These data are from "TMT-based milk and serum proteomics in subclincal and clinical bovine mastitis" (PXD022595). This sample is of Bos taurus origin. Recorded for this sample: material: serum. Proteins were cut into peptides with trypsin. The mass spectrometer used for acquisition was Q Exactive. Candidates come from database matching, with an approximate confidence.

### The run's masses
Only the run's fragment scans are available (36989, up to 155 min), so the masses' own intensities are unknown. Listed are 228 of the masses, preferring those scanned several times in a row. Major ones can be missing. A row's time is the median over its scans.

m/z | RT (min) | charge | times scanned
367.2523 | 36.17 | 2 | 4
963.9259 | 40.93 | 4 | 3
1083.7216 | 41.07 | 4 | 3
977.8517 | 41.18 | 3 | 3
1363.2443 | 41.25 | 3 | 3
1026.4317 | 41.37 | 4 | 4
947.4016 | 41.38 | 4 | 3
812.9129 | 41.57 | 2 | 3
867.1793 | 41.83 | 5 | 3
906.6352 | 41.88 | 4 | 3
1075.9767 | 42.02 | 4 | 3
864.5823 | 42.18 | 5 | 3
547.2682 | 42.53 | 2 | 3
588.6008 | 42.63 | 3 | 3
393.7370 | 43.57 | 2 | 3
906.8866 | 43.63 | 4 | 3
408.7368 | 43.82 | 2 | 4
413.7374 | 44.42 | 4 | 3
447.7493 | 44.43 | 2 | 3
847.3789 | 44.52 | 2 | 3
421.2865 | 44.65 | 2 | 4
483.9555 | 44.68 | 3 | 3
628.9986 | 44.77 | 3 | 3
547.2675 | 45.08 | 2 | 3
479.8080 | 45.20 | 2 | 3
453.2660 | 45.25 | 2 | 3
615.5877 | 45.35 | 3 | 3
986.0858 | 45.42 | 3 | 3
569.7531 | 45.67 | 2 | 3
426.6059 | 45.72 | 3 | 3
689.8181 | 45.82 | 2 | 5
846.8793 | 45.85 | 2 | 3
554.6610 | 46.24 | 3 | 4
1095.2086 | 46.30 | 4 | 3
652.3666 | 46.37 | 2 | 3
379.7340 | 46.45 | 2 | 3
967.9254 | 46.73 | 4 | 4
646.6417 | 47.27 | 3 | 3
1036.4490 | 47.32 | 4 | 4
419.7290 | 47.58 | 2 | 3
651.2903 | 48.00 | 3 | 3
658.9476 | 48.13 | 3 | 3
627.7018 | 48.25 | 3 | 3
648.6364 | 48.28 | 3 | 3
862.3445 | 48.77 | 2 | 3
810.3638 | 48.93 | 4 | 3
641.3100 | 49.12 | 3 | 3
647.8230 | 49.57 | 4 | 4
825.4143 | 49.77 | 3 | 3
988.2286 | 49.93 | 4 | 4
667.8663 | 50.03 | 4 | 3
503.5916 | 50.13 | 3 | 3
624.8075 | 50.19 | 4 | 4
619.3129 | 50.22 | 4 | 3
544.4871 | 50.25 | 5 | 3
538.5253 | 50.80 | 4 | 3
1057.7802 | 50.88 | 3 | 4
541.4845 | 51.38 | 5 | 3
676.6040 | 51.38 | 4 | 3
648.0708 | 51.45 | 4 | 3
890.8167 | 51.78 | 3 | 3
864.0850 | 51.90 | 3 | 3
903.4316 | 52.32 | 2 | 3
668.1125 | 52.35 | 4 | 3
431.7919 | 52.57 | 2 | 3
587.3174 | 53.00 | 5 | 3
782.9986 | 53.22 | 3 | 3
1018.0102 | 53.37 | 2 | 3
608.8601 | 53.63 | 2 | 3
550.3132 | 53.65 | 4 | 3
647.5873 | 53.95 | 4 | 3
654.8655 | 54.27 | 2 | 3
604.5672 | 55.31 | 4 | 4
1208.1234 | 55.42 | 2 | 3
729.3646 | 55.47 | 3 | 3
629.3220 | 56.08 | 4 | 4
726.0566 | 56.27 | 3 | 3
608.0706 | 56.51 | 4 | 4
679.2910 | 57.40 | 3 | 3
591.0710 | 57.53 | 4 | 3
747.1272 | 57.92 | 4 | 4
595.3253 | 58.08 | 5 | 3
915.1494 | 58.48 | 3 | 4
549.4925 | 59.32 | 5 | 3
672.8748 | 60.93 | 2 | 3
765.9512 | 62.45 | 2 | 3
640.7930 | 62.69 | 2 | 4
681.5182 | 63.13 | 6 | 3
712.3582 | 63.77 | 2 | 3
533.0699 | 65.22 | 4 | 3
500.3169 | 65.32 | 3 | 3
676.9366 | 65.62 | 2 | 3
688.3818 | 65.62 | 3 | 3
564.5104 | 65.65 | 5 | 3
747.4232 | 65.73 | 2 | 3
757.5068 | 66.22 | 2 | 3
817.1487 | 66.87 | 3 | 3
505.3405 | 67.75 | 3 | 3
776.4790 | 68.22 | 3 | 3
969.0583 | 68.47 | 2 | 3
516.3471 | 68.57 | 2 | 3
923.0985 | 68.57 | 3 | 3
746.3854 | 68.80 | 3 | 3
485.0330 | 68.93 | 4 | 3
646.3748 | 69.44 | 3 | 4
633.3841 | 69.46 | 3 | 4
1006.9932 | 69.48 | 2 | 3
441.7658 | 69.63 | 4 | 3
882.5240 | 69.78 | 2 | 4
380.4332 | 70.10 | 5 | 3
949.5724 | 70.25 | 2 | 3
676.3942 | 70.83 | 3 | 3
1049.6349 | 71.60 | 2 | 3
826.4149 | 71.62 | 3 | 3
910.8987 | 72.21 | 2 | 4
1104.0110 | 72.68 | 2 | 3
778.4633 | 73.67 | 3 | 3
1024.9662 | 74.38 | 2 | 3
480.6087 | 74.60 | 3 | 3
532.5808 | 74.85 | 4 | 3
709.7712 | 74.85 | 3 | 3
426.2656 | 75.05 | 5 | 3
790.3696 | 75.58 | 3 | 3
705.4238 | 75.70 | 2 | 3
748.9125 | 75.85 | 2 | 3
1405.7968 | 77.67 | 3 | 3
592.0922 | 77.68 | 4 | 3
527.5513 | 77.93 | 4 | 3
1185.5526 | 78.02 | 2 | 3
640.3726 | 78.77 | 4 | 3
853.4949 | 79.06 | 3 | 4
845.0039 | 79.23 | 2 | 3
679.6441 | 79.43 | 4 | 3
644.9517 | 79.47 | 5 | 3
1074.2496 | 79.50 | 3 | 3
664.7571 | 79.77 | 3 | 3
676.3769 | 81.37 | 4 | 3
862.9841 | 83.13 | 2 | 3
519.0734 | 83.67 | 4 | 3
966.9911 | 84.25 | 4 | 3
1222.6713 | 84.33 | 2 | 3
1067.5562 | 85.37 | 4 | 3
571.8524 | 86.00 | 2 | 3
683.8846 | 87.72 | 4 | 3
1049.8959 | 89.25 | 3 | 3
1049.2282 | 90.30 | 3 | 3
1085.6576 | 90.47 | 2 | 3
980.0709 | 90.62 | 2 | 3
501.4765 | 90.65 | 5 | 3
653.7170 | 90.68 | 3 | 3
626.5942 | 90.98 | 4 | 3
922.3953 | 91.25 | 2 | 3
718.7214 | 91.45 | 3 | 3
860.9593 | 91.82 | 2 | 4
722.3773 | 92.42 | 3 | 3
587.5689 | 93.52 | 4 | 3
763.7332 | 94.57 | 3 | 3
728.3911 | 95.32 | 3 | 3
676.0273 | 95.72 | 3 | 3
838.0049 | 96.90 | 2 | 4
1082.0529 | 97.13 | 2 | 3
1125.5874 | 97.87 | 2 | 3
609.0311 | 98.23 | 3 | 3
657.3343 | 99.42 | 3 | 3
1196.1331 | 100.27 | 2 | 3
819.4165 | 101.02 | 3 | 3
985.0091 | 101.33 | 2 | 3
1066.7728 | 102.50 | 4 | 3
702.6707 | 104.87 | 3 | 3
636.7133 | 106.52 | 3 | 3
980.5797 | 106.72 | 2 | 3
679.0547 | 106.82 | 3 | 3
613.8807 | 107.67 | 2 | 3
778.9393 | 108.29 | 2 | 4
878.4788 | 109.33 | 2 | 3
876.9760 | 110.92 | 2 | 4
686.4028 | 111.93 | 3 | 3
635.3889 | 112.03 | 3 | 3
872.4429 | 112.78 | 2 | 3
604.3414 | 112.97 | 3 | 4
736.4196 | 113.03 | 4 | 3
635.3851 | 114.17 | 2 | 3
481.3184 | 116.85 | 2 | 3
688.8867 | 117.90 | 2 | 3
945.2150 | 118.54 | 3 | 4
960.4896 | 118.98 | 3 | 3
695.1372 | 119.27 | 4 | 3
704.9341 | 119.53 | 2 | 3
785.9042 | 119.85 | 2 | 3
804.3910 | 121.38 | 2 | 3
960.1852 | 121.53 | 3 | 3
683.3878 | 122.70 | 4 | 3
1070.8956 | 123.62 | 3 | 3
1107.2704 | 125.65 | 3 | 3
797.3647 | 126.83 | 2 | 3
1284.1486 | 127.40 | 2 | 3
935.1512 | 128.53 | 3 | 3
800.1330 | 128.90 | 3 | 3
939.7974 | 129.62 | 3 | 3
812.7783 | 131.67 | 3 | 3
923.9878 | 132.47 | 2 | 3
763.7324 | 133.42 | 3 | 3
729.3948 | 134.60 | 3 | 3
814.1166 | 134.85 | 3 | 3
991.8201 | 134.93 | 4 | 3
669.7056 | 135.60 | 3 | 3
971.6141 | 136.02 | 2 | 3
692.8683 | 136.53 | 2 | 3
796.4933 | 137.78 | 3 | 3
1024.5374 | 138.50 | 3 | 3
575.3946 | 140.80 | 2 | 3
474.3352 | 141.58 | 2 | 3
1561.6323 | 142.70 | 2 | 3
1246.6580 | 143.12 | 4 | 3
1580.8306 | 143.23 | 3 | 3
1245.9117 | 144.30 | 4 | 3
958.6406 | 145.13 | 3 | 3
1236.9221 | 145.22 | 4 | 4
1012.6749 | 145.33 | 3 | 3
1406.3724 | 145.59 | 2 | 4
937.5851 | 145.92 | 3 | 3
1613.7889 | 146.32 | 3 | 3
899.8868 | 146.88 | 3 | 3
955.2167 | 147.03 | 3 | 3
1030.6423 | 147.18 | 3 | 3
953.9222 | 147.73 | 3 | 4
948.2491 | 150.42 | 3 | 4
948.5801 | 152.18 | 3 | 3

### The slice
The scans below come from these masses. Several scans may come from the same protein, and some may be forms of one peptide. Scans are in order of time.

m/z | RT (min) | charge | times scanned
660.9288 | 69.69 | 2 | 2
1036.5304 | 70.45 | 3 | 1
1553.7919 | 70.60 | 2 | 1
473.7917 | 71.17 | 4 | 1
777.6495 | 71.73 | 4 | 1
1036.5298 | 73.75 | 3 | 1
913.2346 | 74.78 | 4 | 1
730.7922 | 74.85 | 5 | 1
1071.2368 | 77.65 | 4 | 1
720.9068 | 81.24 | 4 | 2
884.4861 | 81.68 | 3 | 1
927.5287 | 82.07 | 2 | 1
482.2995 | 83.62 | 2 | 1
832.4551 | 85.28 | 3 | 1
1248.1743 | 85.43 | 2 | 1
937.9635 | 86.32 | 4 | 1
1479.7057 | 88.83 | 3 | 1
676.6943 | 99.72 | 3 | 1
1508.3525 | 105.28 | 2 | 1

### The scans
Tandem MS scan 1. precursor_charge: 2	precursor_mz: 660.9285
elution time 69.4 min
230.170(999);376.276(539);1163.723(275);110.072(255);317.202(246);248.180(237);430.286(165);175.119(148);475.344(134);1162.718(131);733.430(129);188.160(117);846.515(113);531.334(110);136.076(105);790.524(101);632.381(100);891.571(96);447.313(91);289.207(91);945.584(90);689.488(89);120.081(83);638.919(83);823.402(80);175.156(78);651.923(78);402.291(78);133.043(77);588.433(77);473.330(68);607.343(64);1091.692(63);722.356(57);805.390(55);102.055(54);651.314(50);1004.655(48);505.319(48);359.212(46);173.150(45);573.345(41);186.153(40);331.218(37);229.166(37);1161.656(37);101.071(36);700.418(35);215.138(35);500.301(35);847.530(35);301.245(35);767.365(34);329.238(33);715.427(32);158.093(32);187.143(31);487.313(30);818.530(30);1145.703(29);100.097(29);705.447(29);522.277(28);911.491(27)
Explained peaks: 376.276 (y1 +K(+229.16)); 475.344 (y2 +V); 588.433 (y3 +L); 790.524 (y5 +TT); 891.571 (y6 +T); 1004.655 (y7 +L); 317.202 (b1 +(+229.16)-S); 430.286 (b2 +L); 531.334 (b3 +T); 632.381 (b4 +T); 733.430 (b5 +T); 846.515 (b6 +L); 945.584 (b7 +V); 289.207 (a1); 402.291 (a2); 651.923 (parent-H2O++); 230.170 (intact tag)
Peptide: (+229.16)-SLTTTLVK(+229.16)
Confidence in the match: almost certain
Other contenders: none
Protein: IGK protein (IGK, Q05B55)

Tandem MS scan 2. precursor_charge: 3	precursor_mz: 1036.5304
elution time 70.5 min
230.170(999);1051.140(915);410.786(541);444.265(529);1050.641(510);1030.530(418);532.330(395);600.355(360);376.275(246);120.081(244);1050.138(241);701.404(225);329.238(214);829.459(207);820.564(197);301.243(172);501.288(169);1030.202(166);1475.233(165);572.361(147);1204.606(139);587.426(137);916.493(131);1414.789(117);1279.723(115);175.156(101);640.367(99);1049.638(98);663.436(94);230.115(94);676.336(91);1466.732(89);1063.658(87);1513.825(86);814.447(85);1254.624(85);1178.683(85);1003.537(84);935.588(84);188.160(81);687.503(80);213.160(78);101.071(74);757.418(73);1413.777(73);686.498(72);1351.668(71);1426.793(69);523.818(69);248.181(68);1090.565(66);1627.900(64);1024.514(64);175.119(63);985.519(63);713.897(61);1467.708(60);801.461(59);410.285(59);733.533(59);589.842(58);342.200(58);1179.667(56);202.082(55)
Explained peaks: 376.275 (y1 +K(+229.16)); 733.533 (y2 +K(+229.16)); 820.564 (y3 +S); 410.786 (y3++); 935.588 (y4 +D); 1063.658 (y5 +Q); 532.330 (y5++); 1178.683 (y6 +D); 589.842 (y6++); 1279.723 (y7 +T); 640.367 (y7++); 1426.793 (y8 +F); 713.897 (y8++); 1513.825 (y9 +S); 757.418 (y9++); 1254.624 (y18++); 329.238 (b1 +(+229.16)-V); 444.265 (b2 +D); 501.288 (b3 +G); 600.355 (b4 +V); 701.404 (b5 +T); 829.459 (b6 +Q); 916.493 (b7 +S); 1090.565 (b9 +SS); 1204.606 (b10 +N); 1351.668 (b11 +F); 523.818 (y5-NH3++); 985.519 (b8-H2O); 301.243 (a1); 572.361 (a4); 801.461 (a6); 1030.530 (parent-H2O+++); 202.082 (internal SN); 230.115 (internal TQ); 101.071 (Q immonium); 120.081 (F immonium); 230.170 (intact tag)
Peptide: (+229.16)-VDGVTQSSSNFQN(+0.98)SFTDQDSK(+229.16)K(+229.16)
Confidence in the match: more likely than not
Other contenders: (+229.16)-VDGVTQSSSNFQNSFTDQDSK(+229.16)K(+229.16) picked at isotope +1 (less likely); (+229.16)-VDGVTQSSSNFQ(+0.98)NSFTDQDSK(+229.16)K(+229.16) (less likely)
Protein: IGK protein (IGK, Q05B55)

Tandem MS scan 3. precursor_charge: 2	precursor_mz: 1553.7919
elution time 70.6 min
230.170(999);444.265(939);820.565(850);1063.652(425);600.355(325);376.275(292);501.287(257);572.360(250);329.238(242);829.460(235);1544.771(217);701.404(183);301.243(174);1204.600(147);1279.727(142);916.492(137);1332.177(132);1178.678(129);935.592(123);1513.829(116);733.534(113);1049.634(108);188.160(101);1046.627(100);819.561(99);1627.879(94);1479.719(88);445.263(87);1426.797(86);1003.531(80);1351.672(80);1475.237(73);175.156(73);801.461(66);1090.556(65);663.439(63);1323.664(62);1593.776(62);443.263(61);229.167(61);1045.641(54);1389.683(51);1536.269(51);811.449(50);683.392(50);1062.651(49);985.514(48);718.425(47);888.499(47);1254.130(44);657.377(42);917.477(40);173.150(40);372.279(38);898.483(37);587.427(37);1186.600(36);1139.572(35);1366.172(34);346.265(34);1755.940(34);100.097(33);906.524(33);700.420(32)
Explained peaks: 376.275 (y1 +K(+229.16)); 733.534 (y2 +K(+229.16)); 820.565 (y3 +S); 935.592 (y4 +D); 1063.652 (y5 +Q); 1178.678 (y6 +D); 1279.727 (y7 +T); 1426.797 (y8 +F); 1513.829 (y9 +S); 1627.879 (y10 +N); 1755.940 (y11 +Q); 1139.572 (y16++); 1254.130 (y18++ +TQ); 1332.177 (y20++ +GV); 1389.683 (y21++ +D); 329.238 (b1 +(+229.16)-V); 444.265 (b2 +D); 501.287 (b3 +G); 600.355 (b4 +V); 701.404 (b5 +T); 829.460 (b6 +Q); 916.492 (b7 +S); 1003.531 (b8 +S); 1090.556 (b9 +S); 1204.600 (b10 +N); 1351.672 (b11 +F); 1479.719 (b12 +Q); 1593.776 (b13 +N); 1366.172 (b21++); 1045.641 (y5-H2O); 1046.627 (y5-NH3); 1323.664 (y20-NH3++); 683.392 (b5-H2O); 811.449 (b6-H2O); 898.483 (b7-H2O); 985.514 (b8-H2O); 1186.600 (b10-H2O); 301.243 (a1); 572.360 (a4); 801.461 (a6); 888.499 (a7); 230.170 (intact tag)
Peptide: (+229.16)-VDGVTQSSSNFQNSFTDQDSK(+229.16)K(+229.16)
Confidence in the match: almost certain
Other contenders: none
Protein: IGK protein (IGK, Q05B55)

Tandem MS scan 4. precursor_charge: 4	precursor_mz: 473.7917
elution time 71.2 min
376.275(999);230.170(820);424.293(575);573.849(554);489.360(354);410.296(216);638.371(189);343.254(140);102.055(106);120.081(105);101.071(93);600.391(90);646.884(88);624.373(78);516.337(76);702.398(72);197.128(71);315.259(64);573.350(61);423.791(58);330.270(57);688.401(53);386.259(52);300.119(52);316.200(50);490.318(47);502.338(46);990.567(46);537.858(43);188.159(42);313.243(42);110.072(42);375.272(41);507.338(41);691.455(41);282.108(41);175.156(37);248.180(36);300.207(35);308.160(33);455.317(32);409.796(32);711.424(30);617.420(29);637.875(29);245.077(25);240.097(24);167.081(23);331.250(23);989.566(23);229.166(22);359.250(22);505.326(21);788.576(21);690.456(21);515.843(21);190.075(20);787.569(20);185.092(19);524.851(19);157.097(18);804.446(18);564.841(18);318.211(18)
Explained peaks: 376.275 (y1 +K(+229.16)); 489.360 (y2 +L); 617.420 (y3 +Q); 343.254 (b1 +(+229.16)-L); 490.318 (b2 +F); 424.293 (b3++ +K(+229.16)); 516.337 (b5++ +PS); 573.849 (b6++ +D); 638.371 (b7++ +E); 702.398 (b8++ +Q); 359.250 (y1-NH3); 600.391 (y3-NH3); 564.841 (b6-H2O++); 315.259 (a1); 157.097 (internal PS-CO); 167.081 (internal PS-H2O); 185.092 (internal PS); 245.077 (internal DE); 282.108 (internal PSD-H2O); 300.119 (internal PSD); 455.317 (internal K(+229.16)P); 101.071 (Q immonium); 102.055 (E immonium); 120.081 (F immonium); 230.170 (intact tag)
Peptide: (+229.16)-LFK(+229.16)PSDEQLK(+229.16)
Confidence in the match: almost certain
Other contenders: none
Protein: IGK protein (IGK, Q05B55)

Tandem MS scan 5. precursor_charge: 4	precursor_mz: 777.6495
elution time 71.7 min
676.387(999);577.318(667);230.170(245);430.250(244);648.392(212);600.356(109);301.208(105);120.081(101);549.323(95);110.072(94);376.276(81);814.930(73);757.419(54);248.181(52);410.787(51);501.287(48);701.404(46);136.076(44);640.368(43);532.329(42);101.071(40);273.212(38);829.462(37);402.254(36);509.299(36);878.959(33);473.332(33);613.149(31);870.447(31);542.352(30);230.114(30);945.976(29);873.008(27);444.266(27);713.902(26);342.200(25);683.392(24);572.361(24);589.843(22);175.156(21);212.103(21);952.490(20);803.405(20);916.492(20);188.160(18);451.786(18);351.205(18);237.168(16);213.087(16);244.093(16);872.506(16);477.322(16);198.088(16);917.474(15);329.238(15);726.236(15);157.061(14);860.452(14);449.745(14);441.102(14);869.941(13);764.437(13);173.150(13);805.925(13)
Compared with scan 3, this peptide measures about 1.00 Da heavier. Recurring here: that scan's b1, b2, b3, b4, b5, b6, b7 and y1.
Explained peaks: 376.276 (y1 +K(+229.16)); 410.787 (y3++ +SK(+229.16)); 532.329 (y5++ +QD); 589.843 (y6++ +D); 640.368 (y7++ +T); 713.902 (y8++ +F); 757.419 (y9++ +S); 814.930 (y10++ +N(+0.98)); 878.959 (y11++ +Q); 952.490 (y12++ +F); 329.238 (b1 +(+229.16)-V); 444.266 (b2 +D); 501.287 (b3 +G); 600.356 (b4 +V); 701.404 (b5 +T); 829.462 (b6 +Q); 916.492 (b7 +S); 805.925 (y10-H2O++); 870.447 (y11-NH3++); 683.392 (b5-H2O); 572.361 (a4); 101.071 (Q immonium); 120.081 (F immonium); 230.170 (intact tag)
Peptide: (+229.16)-VDGVTQSSSNFQN(+0.98)SFTDQDSK(+229.16)K(+229.16)
Confidence in the match: highly likely
Other contenders: none
Protein: IGK protein (IGK, Q05B55)

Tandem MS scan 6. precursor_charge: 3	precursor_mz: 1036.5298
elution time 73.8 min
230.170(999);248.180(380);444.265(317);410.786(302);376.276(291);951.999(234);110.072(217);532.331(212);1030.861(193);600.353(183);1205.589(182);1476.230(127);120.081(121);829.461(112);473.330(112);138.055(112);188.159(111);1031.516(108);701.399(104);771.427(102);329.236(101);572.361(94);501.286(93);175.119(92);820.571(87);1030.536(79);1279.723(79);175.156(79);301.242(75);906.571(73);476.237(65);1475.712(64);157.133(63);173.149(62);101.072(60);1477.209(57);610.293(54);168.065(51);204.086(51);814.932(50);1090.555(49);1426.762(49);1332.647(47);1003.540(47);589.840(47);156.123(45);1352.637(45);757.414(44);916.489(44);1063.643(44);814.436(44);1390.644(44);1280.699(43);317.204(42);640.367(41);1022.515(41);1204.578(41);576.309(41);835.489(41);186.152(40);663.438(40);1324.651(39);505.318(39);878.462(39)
Same neutral mass as scan 5, at another charge, but 2 min later. A modification may sit on another residue here, which would move the fragments between the two sites. Shared peaks include that scan's b6, b7, y1, y3++, y5++, y6++, y7++ and y9++.
Explained peaks: 376.276 (y1 +K(+229.16)); 820.571 (y3 +SK(+229.16)); 410.786 (y3++); 1063.643 (y5 +QD); 532.331 (y5++); 589.840 (y6++ +D); 1279.723 (y7 +T); 640.367 (y7++); 757.414 (y9++ +SF); 814.436 (y10++ +N); 878.462 (y11++ +Q); 951.999 (y12++ +F); 1332.647 (y20++); 329.236 (b1 +(+229.16)-V); 444.265 (b2 +D); 501.286 (b3 +G); 600.353 (b4 +V); 701.399 (b5 +T); 829.461 (b6 +Q); 916.489 (b7 +S); 1090.555 (b9 +SS); 1205.589 (b10 +N(+0.98)); 1352.637 (b11 +F); 301.242 (a1); 572.361 (a4); 1324.651 (a11); 1030.536 (parent-H2O+++); 1030.861 (parent-NH3+++); 101.072 (Q immonium); 120.081 (F immonium); 230.170 (intact tag); 814.932 (y10++ M+1)
Peptide: (+229.16)-VDGVTQSSSN(+0.98)FQNSFTDQDSK(+229.16)K(+229.16)
Confidence in the match: almost certain
Other contenders: none
Protein: IGK protein (IGK, Q05B55)

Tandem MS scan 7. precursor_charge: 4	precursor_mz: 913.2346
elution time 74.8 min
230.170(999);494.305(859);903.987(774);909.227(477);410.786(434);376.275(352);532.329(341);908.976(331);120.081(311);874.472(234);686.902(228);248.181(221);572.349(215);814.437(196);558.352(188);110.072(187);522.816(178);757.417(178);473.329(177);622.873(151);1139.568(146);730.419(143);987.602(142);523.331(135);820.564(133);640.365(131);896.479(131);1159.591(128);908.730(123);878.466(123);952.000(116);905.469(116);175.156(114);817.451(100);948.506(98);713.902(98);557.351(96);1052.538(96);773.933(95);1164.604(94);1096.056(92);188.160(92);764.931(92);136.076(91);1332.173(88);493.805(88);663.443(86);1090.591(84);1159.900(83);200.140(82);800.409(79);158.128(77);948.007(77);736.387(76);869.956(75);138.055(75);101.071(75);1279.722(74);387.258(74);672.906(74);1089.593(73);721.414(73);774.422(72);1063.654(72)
Against scan 3, the neutral mass is about 543.34 Da heavier. Recurring here: scan 3's y1, y3, y5, y7, y16++ and y20++. Moved by the same mass: that scan's b2 to 987.602 (b4 here).
Explained peaks: 376.275 (y1 +K(+229.16)); 820.564 (y3 +SK(+229.16)); 410.786 (y3++); 1063.654 (y5 +QD); 532.329 (y5++); 1279.722 (y7 +TD); 640.365 (y7++); 713.902 (y8++ +F); 757.417 (y9++ +S); 814.437 (y10++ +N); 878.466 (y11++ +Q); 952.000 (y12++ +F); 1052.538 (y14++ +SN); 1096.056 (y15++ +S); 1139.568 (y16++ +S); 1332.173 (y20++); 387.258 (b2++ +(+229.16)-WK(+229.16)); 987.602 (b4 +VD); 494.305 (b4++); 522.816 (b5++ +G); 572.349 (b6++ +V); 622.873 (b7++ +T); 686.902 (b8++ +Q); 730.419 (b9++ +S); 773.933 (b10++ +S); 817.451 (b11++ +S); 874.472 (b12++ +N); 948.007 (b13++ +F); 869.956 (y11-NH3++); 721.414 (b9-H2O++); 764.931 (b10-H2O++); 908.730 (parent-H2O++++); 908.976 (parent-NH3++++); 101.071 (Q immonium); 120.081 (F immonium); 230.170 (intact tag); 909.227 (parent-NH3++++ M+1); 948.506 (b13++ M+1)
Peptide: (+229.16)-WK(+229.16)VDGVTQSSSNFQNSFTDQDSK(+229.16)K(+229.16)
Confidence in the match: almost certain
Other contenders: none
Protein: IGK protein (IGK, Q05B55)

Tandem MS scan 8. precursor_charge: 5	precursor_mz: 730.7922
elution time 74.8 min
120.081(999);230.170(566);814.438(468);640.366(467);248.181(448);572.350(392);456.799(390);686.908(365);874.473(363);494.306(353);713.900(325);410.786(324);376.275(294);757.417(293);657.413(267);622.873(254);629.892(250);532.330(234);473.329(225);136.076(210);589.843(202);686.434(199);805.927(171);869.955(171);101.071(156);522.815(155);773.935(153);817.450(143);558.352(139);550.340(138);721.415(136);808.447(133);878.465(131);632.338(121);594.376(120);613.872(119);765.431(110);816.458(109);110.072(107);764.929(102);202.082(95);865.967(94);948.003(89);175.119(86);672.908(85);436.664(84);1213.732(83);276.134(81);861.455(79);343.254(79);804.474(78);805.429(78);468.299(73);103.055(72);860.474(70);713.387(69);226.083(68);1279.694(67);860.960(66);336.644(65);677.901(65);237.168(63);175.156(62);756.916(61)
Same neutral mass as scan 7, at another charge and at about the same time. Recurring here: that scan's y1, y3++, y5++, y7++, y8++, y9++, y10++ and y11++.
Explained peaks: 376.275 (y1 +K(+229.16)); 410.786 (y3++ +SK(+229.16)); 468.299 (y4++ +D); 532.330 (y5++ +Q); 589.843 (y6++ +D); 640.366 (y7++ +T); 713.900 (y8++ +F); 757.417 (y9++ +S); 814.438 (y10++ +N); 878.465 (y11++ +Q); 494.306 (b4++); 522.815 (b5++ +G); 572.350 (b6++ +V); 622.873 (b7++ +T); 686.908 (b8++ +Q); 773.935 (b10++ +SS); 817.450 (b11++ +S); 874.473 (b12++ +N); 948.003 (b13++ +F); 805.429 (y10-H2O++); 805.927 (y10-NH3++); 869.955 (y11-NH3++); 613.872 (b7-H2O++); 677.901 (b8-H2O++); 721.415 (b9-H2O++); 764.929 (b10-H2O++); 808.447 (b11-H2O++); 865.967 (b12-NH3++); 202.082 (internal SN); 276.134 (internal FQ); 101.071 (Q immonium); 120.081 (F immonium); 230.170 (intact tag); 765.431 (b10-H2O++ M+1)
Peptide: (+229.16)-WK(+229.16)VDGVTQSSSNFQNSFTDQDSK(+229.16)K(+229.16)
Confidence in the match: almost certain
Other contenders: none
Protein: IGK protein (IGK, Q05B55)

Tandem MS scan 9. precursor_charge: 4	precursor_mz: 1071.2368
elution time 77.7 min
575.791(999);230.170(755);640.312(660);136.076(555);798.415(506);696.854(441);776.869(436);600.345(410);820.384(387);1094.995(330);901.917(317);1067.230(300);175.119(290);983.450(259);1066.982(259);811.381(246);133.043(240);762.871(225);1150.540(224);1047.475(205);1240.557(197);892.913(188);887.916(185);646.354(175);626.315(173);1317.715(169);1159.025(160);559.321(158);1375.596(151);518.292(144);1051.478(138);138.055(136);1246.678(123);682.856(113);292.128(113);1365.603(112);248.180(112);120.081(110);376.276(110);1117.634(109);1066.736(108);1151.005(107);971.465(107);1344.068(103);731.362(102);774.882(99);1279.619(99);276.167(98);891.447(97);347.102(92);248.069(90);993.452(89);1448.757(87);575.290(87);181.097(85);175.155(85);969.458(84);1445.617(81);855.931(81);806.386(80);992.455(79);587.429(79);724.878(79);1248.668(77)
Explained peaks: 175.119 (y1 +R); 276.167 (y2 +T); 600.345 (y5 +PQV); 1117.634 (y7 +C(+57.02)K(+229.16)); 559.321 (y7++); 1246.678 (y8 +E); 1317.715 (y9 +A); 1448.757 (y10 +M); 724.878 (y10++); 798.415 (y11++ +F); 855.931 (y12++ +D); 891.447 (y13++ +A); 971.465 (y14++ +C(+57.02)); 1051.478 (y15++ +C(+57.02)); 1094.995 (y16++ +S); 1159.025 (y17++ +Q); 1240.557 (y18++ +Y); 1365.603 (y20++ +SY); 1445.617 (y21++ +C(+57.02)); 587.429 (b1 +(+229.16)-K(+229.16)); 575.791 (b5++); 1279.619 (b6 +E); 640.312 (b6++); 696.854 (b7++ +L); 776.869 (b8++ +C(+57.02)); 820.384 (b9++ +S); 901.917 (b10++ +Y); 983.450 (b11++ +Y); 1047.475 (b12++ +Q); 1344.068 (b17++); 811.381 (b9-H2O++); 892.913 (b10-H2O++); 1066.736 (parent-H2O++++); 1066.982 (parent-NH3++++); 248.069 (internal C(+57.02)S); 292.128 (internal YQ); 347.102 (internal C(+57.02)AD); 518.292 (internal C(+57.02)K(+229.16)); 120.081 (F immonium); 133.043 (C(cam) immonium); 136.076 (Y immonium); 230.170 (intact tag); 1067.230 (parent-NH3++++ M+1)
Peptide: (+229.16)-K(+229.16)C(+57.02)QC(+57.02)DELC(+57.02)SYYQSC(+57.02)C(+57.02)ADFMAEC(+57.02)K(+229.16)PQVTR
Confidence in the match: almost certain
Other contenders: none
Protein: Vitronectin (VTN, Q3ZBS7)

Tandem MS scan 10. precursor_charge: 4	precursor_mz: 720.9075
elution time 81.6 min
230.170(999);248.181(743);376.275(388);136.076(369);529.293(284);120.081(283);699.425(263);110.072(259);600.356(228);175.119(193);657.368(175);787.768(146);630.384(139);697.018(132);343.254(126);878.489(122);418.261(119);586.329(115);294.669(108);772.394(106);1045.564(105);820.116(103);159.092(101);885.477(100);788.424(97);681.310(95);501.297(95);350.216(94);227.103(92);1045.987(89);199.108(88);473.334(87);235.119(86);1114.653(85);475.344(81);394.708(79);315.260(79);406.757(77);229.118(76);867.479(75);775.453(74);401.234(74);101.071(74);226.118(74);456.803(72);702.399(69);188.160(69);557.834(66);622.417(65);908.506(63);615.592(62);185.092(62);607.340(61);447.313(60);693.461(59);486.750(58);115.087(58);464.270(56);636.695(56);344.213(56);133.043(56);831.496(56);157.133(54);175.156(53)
Explained peaks: 376.275 (y1 +K(+229.16)); 1045.564 (y7); 775.453 (y9++ +FK(+229.16)); 294.669 (b3++ +(+229.16)-RSD); 394.708 (b5++ +AE); 486.750 (b7++ +PS); 101.071 (Q immonium); 120.081 (F immonium); 230.170 (intact tag)
Peptide: (+229.16)-RSDAEPSVFLFK(+229.16)PSDEQLK(+229.16)
Confidence in the match: highly likely
Other contenders: none
Protein: IGK protein (IGK, Q05B55)

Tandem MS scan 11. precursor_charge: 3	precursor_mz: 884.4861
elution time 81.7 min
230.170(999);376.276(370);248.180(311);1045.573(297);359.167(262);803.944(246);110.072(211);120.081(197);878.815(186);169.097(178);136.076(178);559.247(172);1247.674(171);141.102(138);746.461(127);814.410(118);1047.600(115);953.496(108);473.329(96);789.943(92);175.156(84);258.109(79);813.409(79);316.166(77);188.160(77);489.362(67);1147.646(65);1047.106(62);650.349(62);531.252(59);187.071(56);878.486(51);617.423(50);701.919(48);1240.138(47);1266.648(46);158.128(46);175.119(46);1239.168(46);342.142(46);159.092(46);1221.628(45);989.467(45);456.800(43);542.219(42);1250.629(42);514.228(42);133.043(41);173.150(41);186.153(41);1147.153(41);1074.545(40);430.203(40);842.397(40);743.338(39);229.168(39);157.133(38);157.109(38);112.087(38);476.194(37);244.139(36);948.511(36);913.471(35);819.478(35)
Relative to scan 4, this peptide measures about 759.30 Da heavier. Shared peaks include that scan's y1, y2 and y3. Shifted by that mass, divided by the ion's charge: that scan's b3++ to 803.944 (b12++ here), b6++ to 953.496 (b15++ here).
Explained peaks: 376.276 (y1 +K(+229.16)); 489.362 (y2 +L); 617.423 (y3 +Q); 746.461 (y4 +E); 948.511 (y6 +SD); 1045.573 (y7 +P); 701.919 (y8++ +K(+229.16)); 1047.106 (y14++); 1147.153 (y16++ +AE); 244.139 (b2 +RS); 359.167 (b3 +D); 430.203 (b4 +A); 559.247 (b5 +E); 743.338 (b7 +PS); 842.397 (b8 +V); 989.467 (b9 +F); 803.944 (b12++ +LFK(+229.16)); 953.496 (b15++ +PSD); 1239.168 (y18-H2O++); 342.142 (b3-NH3); 542.219 (b5-NH3); 531.252 (a5); 814.410 (a8); 878.486 (parent-H2O+++); 878.815 (parent-NH3+++); 112.087 (R-NH3 immonium); 120.081 (F immonium); 230.170 (intact tag); 1047.600 (y14++ M+1); 1147.646 (y16++ M+1)
Peptide: RSDAEPSVFLFK(+229.16)PSDEQLK(+229.16)
Confidence in the match: almost certain
Other contenders: none
Protein: IGK protein (IGK, Q05B55)

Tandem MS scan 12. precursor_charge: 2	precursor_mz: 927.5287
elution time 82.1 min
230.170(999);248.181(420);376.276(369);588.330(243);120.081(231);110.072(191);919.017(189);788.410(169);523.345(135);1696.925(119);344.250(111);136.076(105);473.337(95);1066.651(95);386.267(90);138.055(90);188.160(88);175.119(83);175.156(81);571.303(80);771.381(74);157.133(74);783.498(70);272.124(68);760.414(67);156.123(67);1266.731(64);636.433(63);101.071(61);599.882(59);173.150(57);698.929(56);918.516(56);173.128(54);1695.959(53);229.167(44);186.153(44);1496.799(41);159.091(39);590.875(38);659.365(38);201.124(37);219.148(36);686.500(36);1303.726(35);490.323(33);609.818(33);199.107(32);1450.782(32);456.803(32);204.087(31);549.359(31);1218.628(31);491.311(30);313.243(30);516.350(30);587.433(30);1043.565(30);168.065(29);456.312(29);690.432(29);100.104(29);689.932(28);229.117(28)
Explained peaks: 376.276 (y1 +K(+229.16)); 523.345 (y2 +F); 636.433 (y3 +L); 783.498 (y4 +F); 1066.651 (y7 +PSV); 1266.731 (y9 +AE); 386.267 (b1 +(+229.16)-R); 588.330 (b3 +SD); 659.365 (b4 +A); 788.410 (b5 +E); 1218.628 (b9); 609.818 (b9++); 1450.782 (y11-H2O); 571.303 (b3-NH3); 771.381 (b5-NH3); 760.414 (a5); 918.516 (parent-H2O++); 919.017 (parent-NH3++); 120.081 (F immonium); 230.170 (intact tag)
Peptide: (+229.16)-RSDAEPSVFLFK(+229.16)
Confidence in the match: almost certain
Other contenders: none
Protein: IGK protein (IGK, Q05B55)

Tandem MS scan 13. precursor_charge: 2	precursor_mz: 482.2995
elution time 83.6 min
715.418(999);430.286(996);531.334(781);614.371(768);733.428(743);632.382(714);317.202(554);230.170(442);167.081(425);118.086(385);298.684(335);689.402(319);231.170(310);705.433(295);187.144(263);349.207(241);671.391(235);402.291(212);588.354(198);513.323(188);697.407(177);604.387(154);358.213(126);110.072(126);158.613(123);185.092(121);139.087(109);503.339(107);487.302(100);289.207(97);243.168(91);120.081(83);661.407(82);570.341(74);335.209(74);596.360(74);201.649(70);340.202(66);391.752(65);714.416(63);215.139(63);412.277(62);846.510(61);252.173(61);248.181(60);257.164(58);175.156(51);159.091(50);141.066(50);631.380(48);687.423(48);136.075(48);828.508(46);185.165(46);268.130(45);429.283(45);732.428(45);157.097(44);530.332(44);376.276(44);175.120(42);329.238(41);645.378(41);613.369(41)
Relative to scan 1, the neutral mass is about 357.26 Da lighter. The peaks in common include that scan's b1, b2, b3, b4, b5 and b6. Moved by the same mass: scan 1's y2 to 118.086 (y1 here), y3 to 231.170 (y2 here).
Explained peaks: 118.086 (y1 +V); 231.170 (y2 +L); 317.202 (b1 +(+229.16)-S); 430.286 (b2 +L); 531.334 (b3 +T); 632.382 (b4 +T); 733.428 (b5 +T); 846.510 (b6 +L); 412.277 (b2-H2O); 513.323 (b3-H2O); 614.371 (b4-H2O); 715.418 (b5-H2O); 828.508 (b6-H2O); 289.207 (a1); 402.291 (a2); 503.339 (a3); 604.387 (a4); 705.433 (a5); 187.144 (internal LT-CO); 215.139 (internal LT); 230.170 (intact tag)
Peptide: (+229.16)-SLTTTLV
Confidence in the match: almost certain
Other contenders: none
Protein: IGK protein (IGK, Q05B55)

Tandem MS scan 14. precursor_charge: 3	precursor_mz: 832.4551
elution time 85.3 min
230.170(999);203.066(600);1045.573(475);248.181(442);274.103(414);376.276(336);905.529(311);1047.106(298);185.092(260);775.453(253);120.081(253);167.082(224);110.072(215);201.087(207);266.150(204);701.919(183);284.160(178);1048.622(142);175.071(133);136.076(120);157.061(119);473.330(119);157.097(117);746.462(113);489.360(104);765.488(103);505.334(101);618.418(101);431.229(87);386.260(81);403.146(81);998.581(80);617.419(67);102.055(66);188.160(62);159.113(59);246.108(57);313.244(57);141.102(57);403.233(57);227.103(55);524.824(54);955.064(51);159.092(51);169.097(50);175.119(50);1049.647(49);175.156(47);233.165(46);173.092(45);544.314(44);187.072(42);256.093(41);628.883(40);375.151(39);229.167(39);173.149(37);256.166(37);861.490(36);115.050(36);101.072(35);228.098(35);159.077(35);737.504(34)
Relative to scan 11, this peptide measures about 156.09 Da lighter. Recurring here: scan 11's y1, y2, y3, y4, y7, y8++ and y14++. Moved by the same mass: that scan's b4 to 274.103 (b3 here), b5 to 403.146 (b4 here).
Explained peaks: 376.276 (y1 +K(+229.16)); 489.360 (y2 +L); 617.419 (y3 +Q); 746.462 (y4 +E); 861.490 (y5 +D); 1045.573 (y7 +PS); 701.919 (y8++ +K(+229.16)); 775.453 (y9++ +F); 905.529 (y11++ +FL); 955.064 (y12++ +V); 998.581 (y13++ +S); 1047.106 (y14++ +P); 203.066 (b2 +SD); 274.103 (b3 +A); 403.146 (b4 +E); 256.093 (b3-H2O); 175.071 (a2); 246.108 (a3); 375.151 (a4); 157.097 (internal PS-CO); 159.077 (internal DA-CO); 167.082 (internal PS-H2O); 173.092 (internal AE-CO); 185.092 (internal PS); 187.072 (internal DA); 201.087 (internal AE); 227.103 (internal EP); 266.150 (internal PSV-H2O); 284.160 (internal PSV); 431.229 (internal PSVF); 505.334 (internal FK(+229.16)); 544.314 (internal PSVFL); 618.418 (internal LFK(+229.16)); 765.488 (internal FLFK(+229.16)); 101.072 (Q immonium); 102.055 (E immonium); 120.081 (F immonium); 230.170 (intact tag)
Peptide: SDAEPSVFLFK(+229.16)PSDEQLK(+229.16)
Confidence in the match: almost certain
Other contenders: none
Protein: IGK protein (IGK, Q05B55)

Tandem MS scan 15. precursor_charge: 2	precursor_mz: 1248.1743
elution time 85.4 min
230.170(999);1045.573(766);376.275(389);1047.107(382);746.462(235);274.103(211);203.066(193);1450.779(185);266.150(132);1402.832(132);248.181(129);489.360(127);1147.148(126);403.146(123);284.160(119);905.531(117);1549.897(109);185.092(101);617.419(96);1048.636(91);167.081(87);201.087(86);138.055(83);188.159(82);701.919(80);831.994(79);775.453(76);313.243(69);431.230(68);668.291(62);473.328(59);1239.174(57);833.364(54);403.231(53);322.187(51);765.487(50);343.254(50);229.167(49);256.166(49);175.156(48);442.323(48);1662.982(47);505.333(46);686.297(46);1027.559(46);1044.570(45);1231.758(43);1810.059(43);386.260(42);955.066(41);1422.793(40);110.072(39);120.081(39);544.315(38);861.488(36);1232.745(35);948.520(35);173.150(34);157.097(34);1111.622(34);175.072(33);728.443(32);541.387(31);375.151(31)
The same neutral mass as scan 14, at another charge and at about the same time. The peaks in common include scan 14's y3, y4, y5, y7, y9++, y11++, y12++ and y14++.
Explained peaks: 376.275 (y1 +K(+229.16)); 489.360 (y2 +L); 617.419 (y3 +Q); 746.462 (y4 +E); 861.488 (y5 +D); 948.520 (y6 +S); 1045.573 (y7 +P); 1402.832 (y8 +K(+229.16)); 1549.897 (y9 +F); 775.453 (y9++); 1662.982 (y10 +L); 831.994 (y10++); 1810.059 (y11 +F); 905.531 (y11++); 955.066 (y12++ +V); 1047.107 (y14++ +PS); 1111.622 (y15++ +E); 1147.148 (y16++ +A); 203.066 (b2 +SD); 274.103 (b3 +A); 403.146 (b4 +E); 686.297 (b7 +PSV); 833.364 (b8 +F); 1450.779 (b11 +LFK(+229.16)); 728.443 (y4-H2O); 1027.559 (y7-H2O); 668.291 (b7-H2O); 175.072 (a2); 375.151 (a4); 1239.174 (parent-H2O++); 157.097 (internal PS-CO); 167.081 (internal PS-H2O); 185.092 (internal PS); 201.087 (internal AE); 266.150 (internal PSV-H2O); 284.160 (internal PSV); 431.230 (internal PSVF); 505.333 (internal FK(+229.16)); 544.315 (internal PSVFL); 765.487 (internal FLFK(+229.16)); 120.081 (F immonium); 230.170 (intact tag)
Peptide: SDAEPSVFLFK(+229.16)PSDEQLK(+229.16)
Confidence in the match: almost certain
Other contenders: none
Protein: IGK protein (IGK, Q05B55)

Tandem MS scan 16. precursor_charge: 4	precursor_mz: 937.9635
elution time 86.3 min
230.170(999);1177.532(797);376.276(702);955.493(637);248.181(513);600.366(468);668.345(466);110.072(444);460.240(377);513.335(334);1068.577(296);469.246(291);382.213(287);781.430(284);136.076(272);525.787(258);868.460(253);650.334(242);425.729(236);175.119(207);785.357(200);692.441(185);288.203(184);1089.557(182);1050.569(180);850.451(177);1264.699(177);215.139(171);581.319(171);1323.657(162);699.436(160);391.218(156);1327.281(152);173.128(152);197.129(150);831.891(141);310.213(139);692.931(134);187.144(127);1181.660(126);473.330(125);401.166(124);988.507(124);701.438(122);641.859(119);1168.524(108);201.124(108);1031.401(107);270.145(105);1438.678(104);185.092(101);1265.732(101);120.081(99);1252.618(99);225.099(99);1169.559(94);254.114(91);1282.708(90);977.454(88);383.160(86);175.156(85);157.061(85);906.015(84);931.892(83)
Explained peaks: 376.276 (y1 +K(+229.16)); 513.335 (y2 +H); 600.366 (y3 +S); 699.436 (y4 +V); 988.507 (y6 +C(+57.02)E); 1089.557 (y7 +T); 1252.618 (y8 +Y); 1323.657 (y9 +A); 1438.678 (y10 +D); 831.891 (y12++ +SH); 977.454 (y14++ +YQ); 1177.532 (y18++); 785.357 (y18+++); 581.319 (b3 +(+229.16)-STY); 668.345 (b4 +S); 781.430 (b5 +L); 868.460 (b6 +S); 955.493 (b7 +S); 1068.577 (b8 +I); 1181.660 (b9 +L); 1282.708 (b10 +T); 1168.524 (y18-H2O++); 650.334 (b4-H2O); 850.451 (b6-H2O); 1050.569 (b8-H2O); 1264.699 (b10-H2O); 173.128 (internal SL-CO); 185.092 (internal PS); 187.144 (internal LT-CO); 197.129 (internal LT-H2O); 201.124 (internal SL); 215.139 (internal LT); 225.099 (internal SH); 401.166 (internal PSSE); 110.072 (H immonium); 136.076 (Y immonium); 230.170 (intact tag)
Peptide: (+229.16)-STYSLSSILTLPSSEYQSHDAYTC(+57.02)EVSHK(+229.16)
Confidence in the match: almost certain
Other contenders: none
Protein: IGK protein (IGK, Q05B55)

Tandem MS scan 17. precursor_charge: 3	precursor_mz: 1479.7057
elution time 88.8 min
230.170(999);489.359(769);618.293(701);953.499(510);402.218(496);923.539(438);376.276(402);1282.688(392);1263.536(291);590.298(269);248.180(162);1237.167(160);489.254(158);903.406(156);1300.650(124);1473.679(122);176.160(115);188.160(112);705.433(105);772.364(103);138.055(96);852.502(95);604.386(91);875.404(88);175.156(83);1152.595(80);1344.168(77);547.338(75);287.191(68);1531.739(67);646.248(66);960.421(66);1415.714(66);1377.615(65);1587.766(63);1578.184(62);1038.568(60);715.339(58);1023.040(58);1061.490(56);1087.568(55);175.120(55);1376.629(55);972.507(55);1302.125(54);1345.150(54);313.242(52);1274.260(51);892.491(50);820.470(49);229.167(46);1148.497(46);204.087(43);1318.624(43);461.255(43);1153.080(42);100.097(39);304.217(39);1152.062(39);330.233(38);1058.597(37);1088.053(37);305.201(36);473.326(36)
Explained peaks: 376.276 (y1 +K(+229.16)); 489.359 (y2 +L); 604.386 (y3 +D); 705.433 (y4 +T); 852.502 (y5 +F); 923.539 (y6 +A); 1038.568 (y7 +D); 1282.688 (y9 +PF); 820.470 (y10++ +K(+229.16)); 892.491 (y12++ +SG); 972.507 (y13++ +C(+57.02)); 1023.040 (y14++ +T); 1087.568 (y15++ +E); 1300.650 (y19++); 1344.168 (y20++ +S); 1587.766 (y25++); 287.191 (b1 +(+229.16)-G); 402.218 (b2 +D); 489.254 (b3 +S); 618.293 (b4 +E); 715.339 (b5 +P); 772.364 (b6 +G); 903.406 (b7 +M); 960.421 (b8 +G); 1061.490 (b9 +T); 1148.497 (b10 +S); 1263.536 (b11 +D); 1376.629 (b12 +L); 1578.184 (b27++); 461.255 (a3); 590.298 (a4); 1473.679 (parent-H2O+++); 230.170 (intact tag)
Peptide: (+229.16)-GDSEPGMGTSDLGTSESPAEEETC(+57.02)SGK(+229.16)PFDAFTDLK(+229.16)
Confidence in the match: almost certain
Other contenders: none
Protein: Vitronectin (VTN, Q3ZBS7)

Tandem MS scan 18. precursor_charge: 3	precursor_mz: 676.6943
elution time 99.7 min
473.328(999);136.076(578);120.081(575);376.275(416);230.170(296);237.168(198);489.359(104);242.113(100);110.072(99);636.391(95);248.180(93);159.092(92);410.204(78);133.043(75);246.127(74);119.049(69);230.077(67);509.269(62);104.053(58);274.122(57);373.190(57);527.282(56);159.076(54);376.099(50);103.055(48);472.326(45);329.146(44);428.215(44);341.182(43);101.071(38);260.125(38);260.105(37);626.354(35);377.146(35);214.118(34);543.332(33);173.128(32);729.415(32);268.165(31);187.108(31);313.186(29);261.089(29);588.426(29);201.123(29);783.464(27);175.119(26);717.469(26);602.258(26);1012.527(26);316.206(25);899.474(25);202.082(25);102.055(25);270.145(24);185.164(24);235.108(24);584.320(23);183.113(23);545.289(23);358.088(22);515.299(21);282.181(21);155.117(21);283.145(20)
Explained peaks: 376.275 (y1 +K(+229.16)); 473.328 (y2 +P); 237.168 (y2++); 636.391 (y3 +Y); 783.464 (y4 +F); 1012.527 (y6 +ND); 159.076 (b2 +TG); 260.125 (b3 +T); 545.289 (b6 +VSV); 242.113 (b3-H2O); 341.182 (b4-H2O); 428.215 (b5-H2O); 527.282 (b6-H2O); 626.354 (b7-H2O); 173.128 (internal TV-CO); 183.113 (internal TV-H2O); 187.108 (internal VS); 201.123 (internal TV); 202.082 (internal ND-CO); 214.118 (internal VN); 230.077 (internal ND); 246.127 (internal C(+57.02)L-CO); 260.105 (internal VC(+57.02)); 274.122 (internal C(+57.02)L); 329.146 (internal VND); 373.190 (internal VC(+57.02)L); 377.146 (internal NDF); 120.081 (F immonium); 133.043 (C(cam) immonium); 136.076 (Y immonium); 230.170 (intact tag)
Peptide: TGTVSVVC(+57.02)LVNDFYPK(+229.16)
Confidence in the match: almost certain
Other contenders: none
Protein: IGK protein (IGK, Q05B55)

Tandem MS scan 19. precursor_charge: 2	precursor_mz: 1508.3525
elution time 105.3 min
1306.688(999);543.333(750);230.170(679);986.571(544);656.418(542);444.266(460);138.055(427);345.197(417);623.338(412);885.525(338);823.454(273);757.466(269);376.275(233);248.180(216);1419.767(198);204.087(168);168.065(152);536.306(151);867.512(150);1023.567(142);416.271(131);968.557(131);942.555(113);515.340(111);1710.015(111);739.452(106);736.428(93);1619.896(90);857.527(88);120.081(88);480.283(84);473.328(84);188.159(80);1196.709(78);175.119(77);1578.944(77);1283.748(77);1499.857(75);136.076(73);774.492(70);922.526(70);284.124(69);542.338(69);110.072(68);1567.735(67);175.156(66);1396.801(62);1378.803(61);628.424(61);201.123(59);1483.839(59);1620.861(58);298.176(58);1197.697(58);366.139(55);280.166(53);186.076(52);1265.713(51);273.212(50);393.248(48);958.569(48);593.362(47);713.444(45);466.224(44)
Explained peaks: 376.275 (y1 +K(+229.16)); 536.306 (y2 +C(+57.02)); 623.338 (y3 +S); 736.428 (y4 +I); 1619.896 (y13); 345.197 (b1 +(+229.16)-D); 444.266 (b2 +V); 543.333 (b3 +V); 656.418 (b4 +L); 757.466 (b5 +T); 885.525 (b6 +Q); 986.571 (b7 +T); 1196.709 (b9 +PL); 1283.748 (b10 +S); 739.452 (b5-H2O); 867.512 (b6-H2O); 968.557 (b7-H2O); 1378.803 (b11-H2O); 416.271 (a2); 515.340 (a3); 628.424 (a4); 857.527 (a6); 201.123 (internal LS); 280.166 (internal PLS-H2O); 284.124 (internal PGE); 298.176 (internal PLS); 230.170 (intact tag)
Peptide: (+229.16)-DVVLTQTPLSLSVIPGETVTISC(+57.02)K(+229.16)
Confidence in the match: highly likely
Other contenders: none
Protein: IGK protein (IGK, Q05B55)

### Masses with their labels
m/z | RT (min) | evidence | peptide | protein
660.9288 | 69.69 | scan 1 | (+229.16)-SLTTTLVK(+229.16) | IGK
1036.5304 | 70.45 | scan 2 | (+229.16)-VDGVTQSSSNFQN(+0.98)SFTDQDSK(+229.16)K(+229.16) (modification uncertain) | IGK
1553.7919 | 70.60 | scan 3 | (+229.16)-VDGVTQSSSNFQNSFTDQDSK(+229.16)K(+229.16) | IGK
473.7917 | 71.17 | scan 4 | (+229.16)-LFK(+229.16)PSDEQLK(+229.16) | IGK
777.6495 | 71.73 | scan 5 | (+229.16)-VDGVTQSSSNFQN(+0.98)SFTDQDSK(+229.16)K(+229.16) | IGK
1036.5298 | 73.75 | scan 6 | (+229.16)-VDGVTQSSSN(+0.98)FQNSFTDQDSK(+229.16)K(+229.16) | IGK
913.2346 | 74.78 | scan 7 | (+229.16)-WK(+229.16)VDGVTQSSSNFQNSFTDQDSK(+229.16)K(+229.16) | IGK
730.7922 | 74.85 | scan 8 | (+229.16)-WK(+229.16)VDGVTQSSSNFQNSFTDQDSK(+229.16)K(+229.16) | IGK
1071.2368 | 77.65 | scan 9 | (+229.16)-K(+229.16)C(+57.02)QC(+57.02)DELC(+57.02)SYYQSC(+57.02)C(+57.02)ADFMAEC(+57.02)K(+229.16)PQVTR | VTN
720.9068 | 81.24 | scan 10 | (+229.16)-RSDAEPSVFLFK(+229.16)PSDEQLK(+229.16) | IGK
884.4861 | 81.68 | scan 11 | RSDAEPSVFLFK(+229.16)PSDEQLK(+229.16) | IGK
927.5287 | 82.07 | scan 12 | (+229.16)-RSDAEPSVFLFK(+229.16) | IGK
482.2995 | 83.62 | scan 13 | (+229.16)-SLTTTLV | IGK
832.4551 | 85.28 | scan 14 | SDAEPSVFLFK(+229.16)PSDEQLK(+229.16) | IGK
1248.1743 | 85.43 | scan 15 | SDAEPSVFLFK(+229.16)PSDEQLK(+229.16) | IGK
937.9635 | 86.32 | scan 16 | (+229.16)-STYSLSSILTLPSSEYQSHDAYTC(+57.02)EVSHK(+229.16) | IGK
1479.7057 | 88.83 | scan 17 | (+229.16)-GDSEPGMGTSDLGTSESPAEEETC(+57.02)SGK(+229.16)PFDAFTDLK(+229.16) | VTN
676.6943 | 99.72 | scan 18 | TGTVSVVC(+57.02)LVNDFYPK(+229.16) | IGK
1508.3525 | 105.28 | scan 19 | (+229.16)-DVVLTQTPLSLSVIPGETVTISC(+57.02)K(+229.16) | IGK

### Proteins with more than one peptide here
- Scans 1, 2, 3, 4, 5, 6, 7, 8, 10, 11, 12, 13, 14, 15, 16, 18 and 19: 11 peptides of IGK protein (IGK, Q05B55). These scans cover residues 21-44, 133-167 and 173-233 of its 240 residues.
- Scans 9 and 17: 2 peptides of Vitronectin (VTN, Q3ZBS7). These scans cover residues 37-64 and 129-164 of its 476 residues.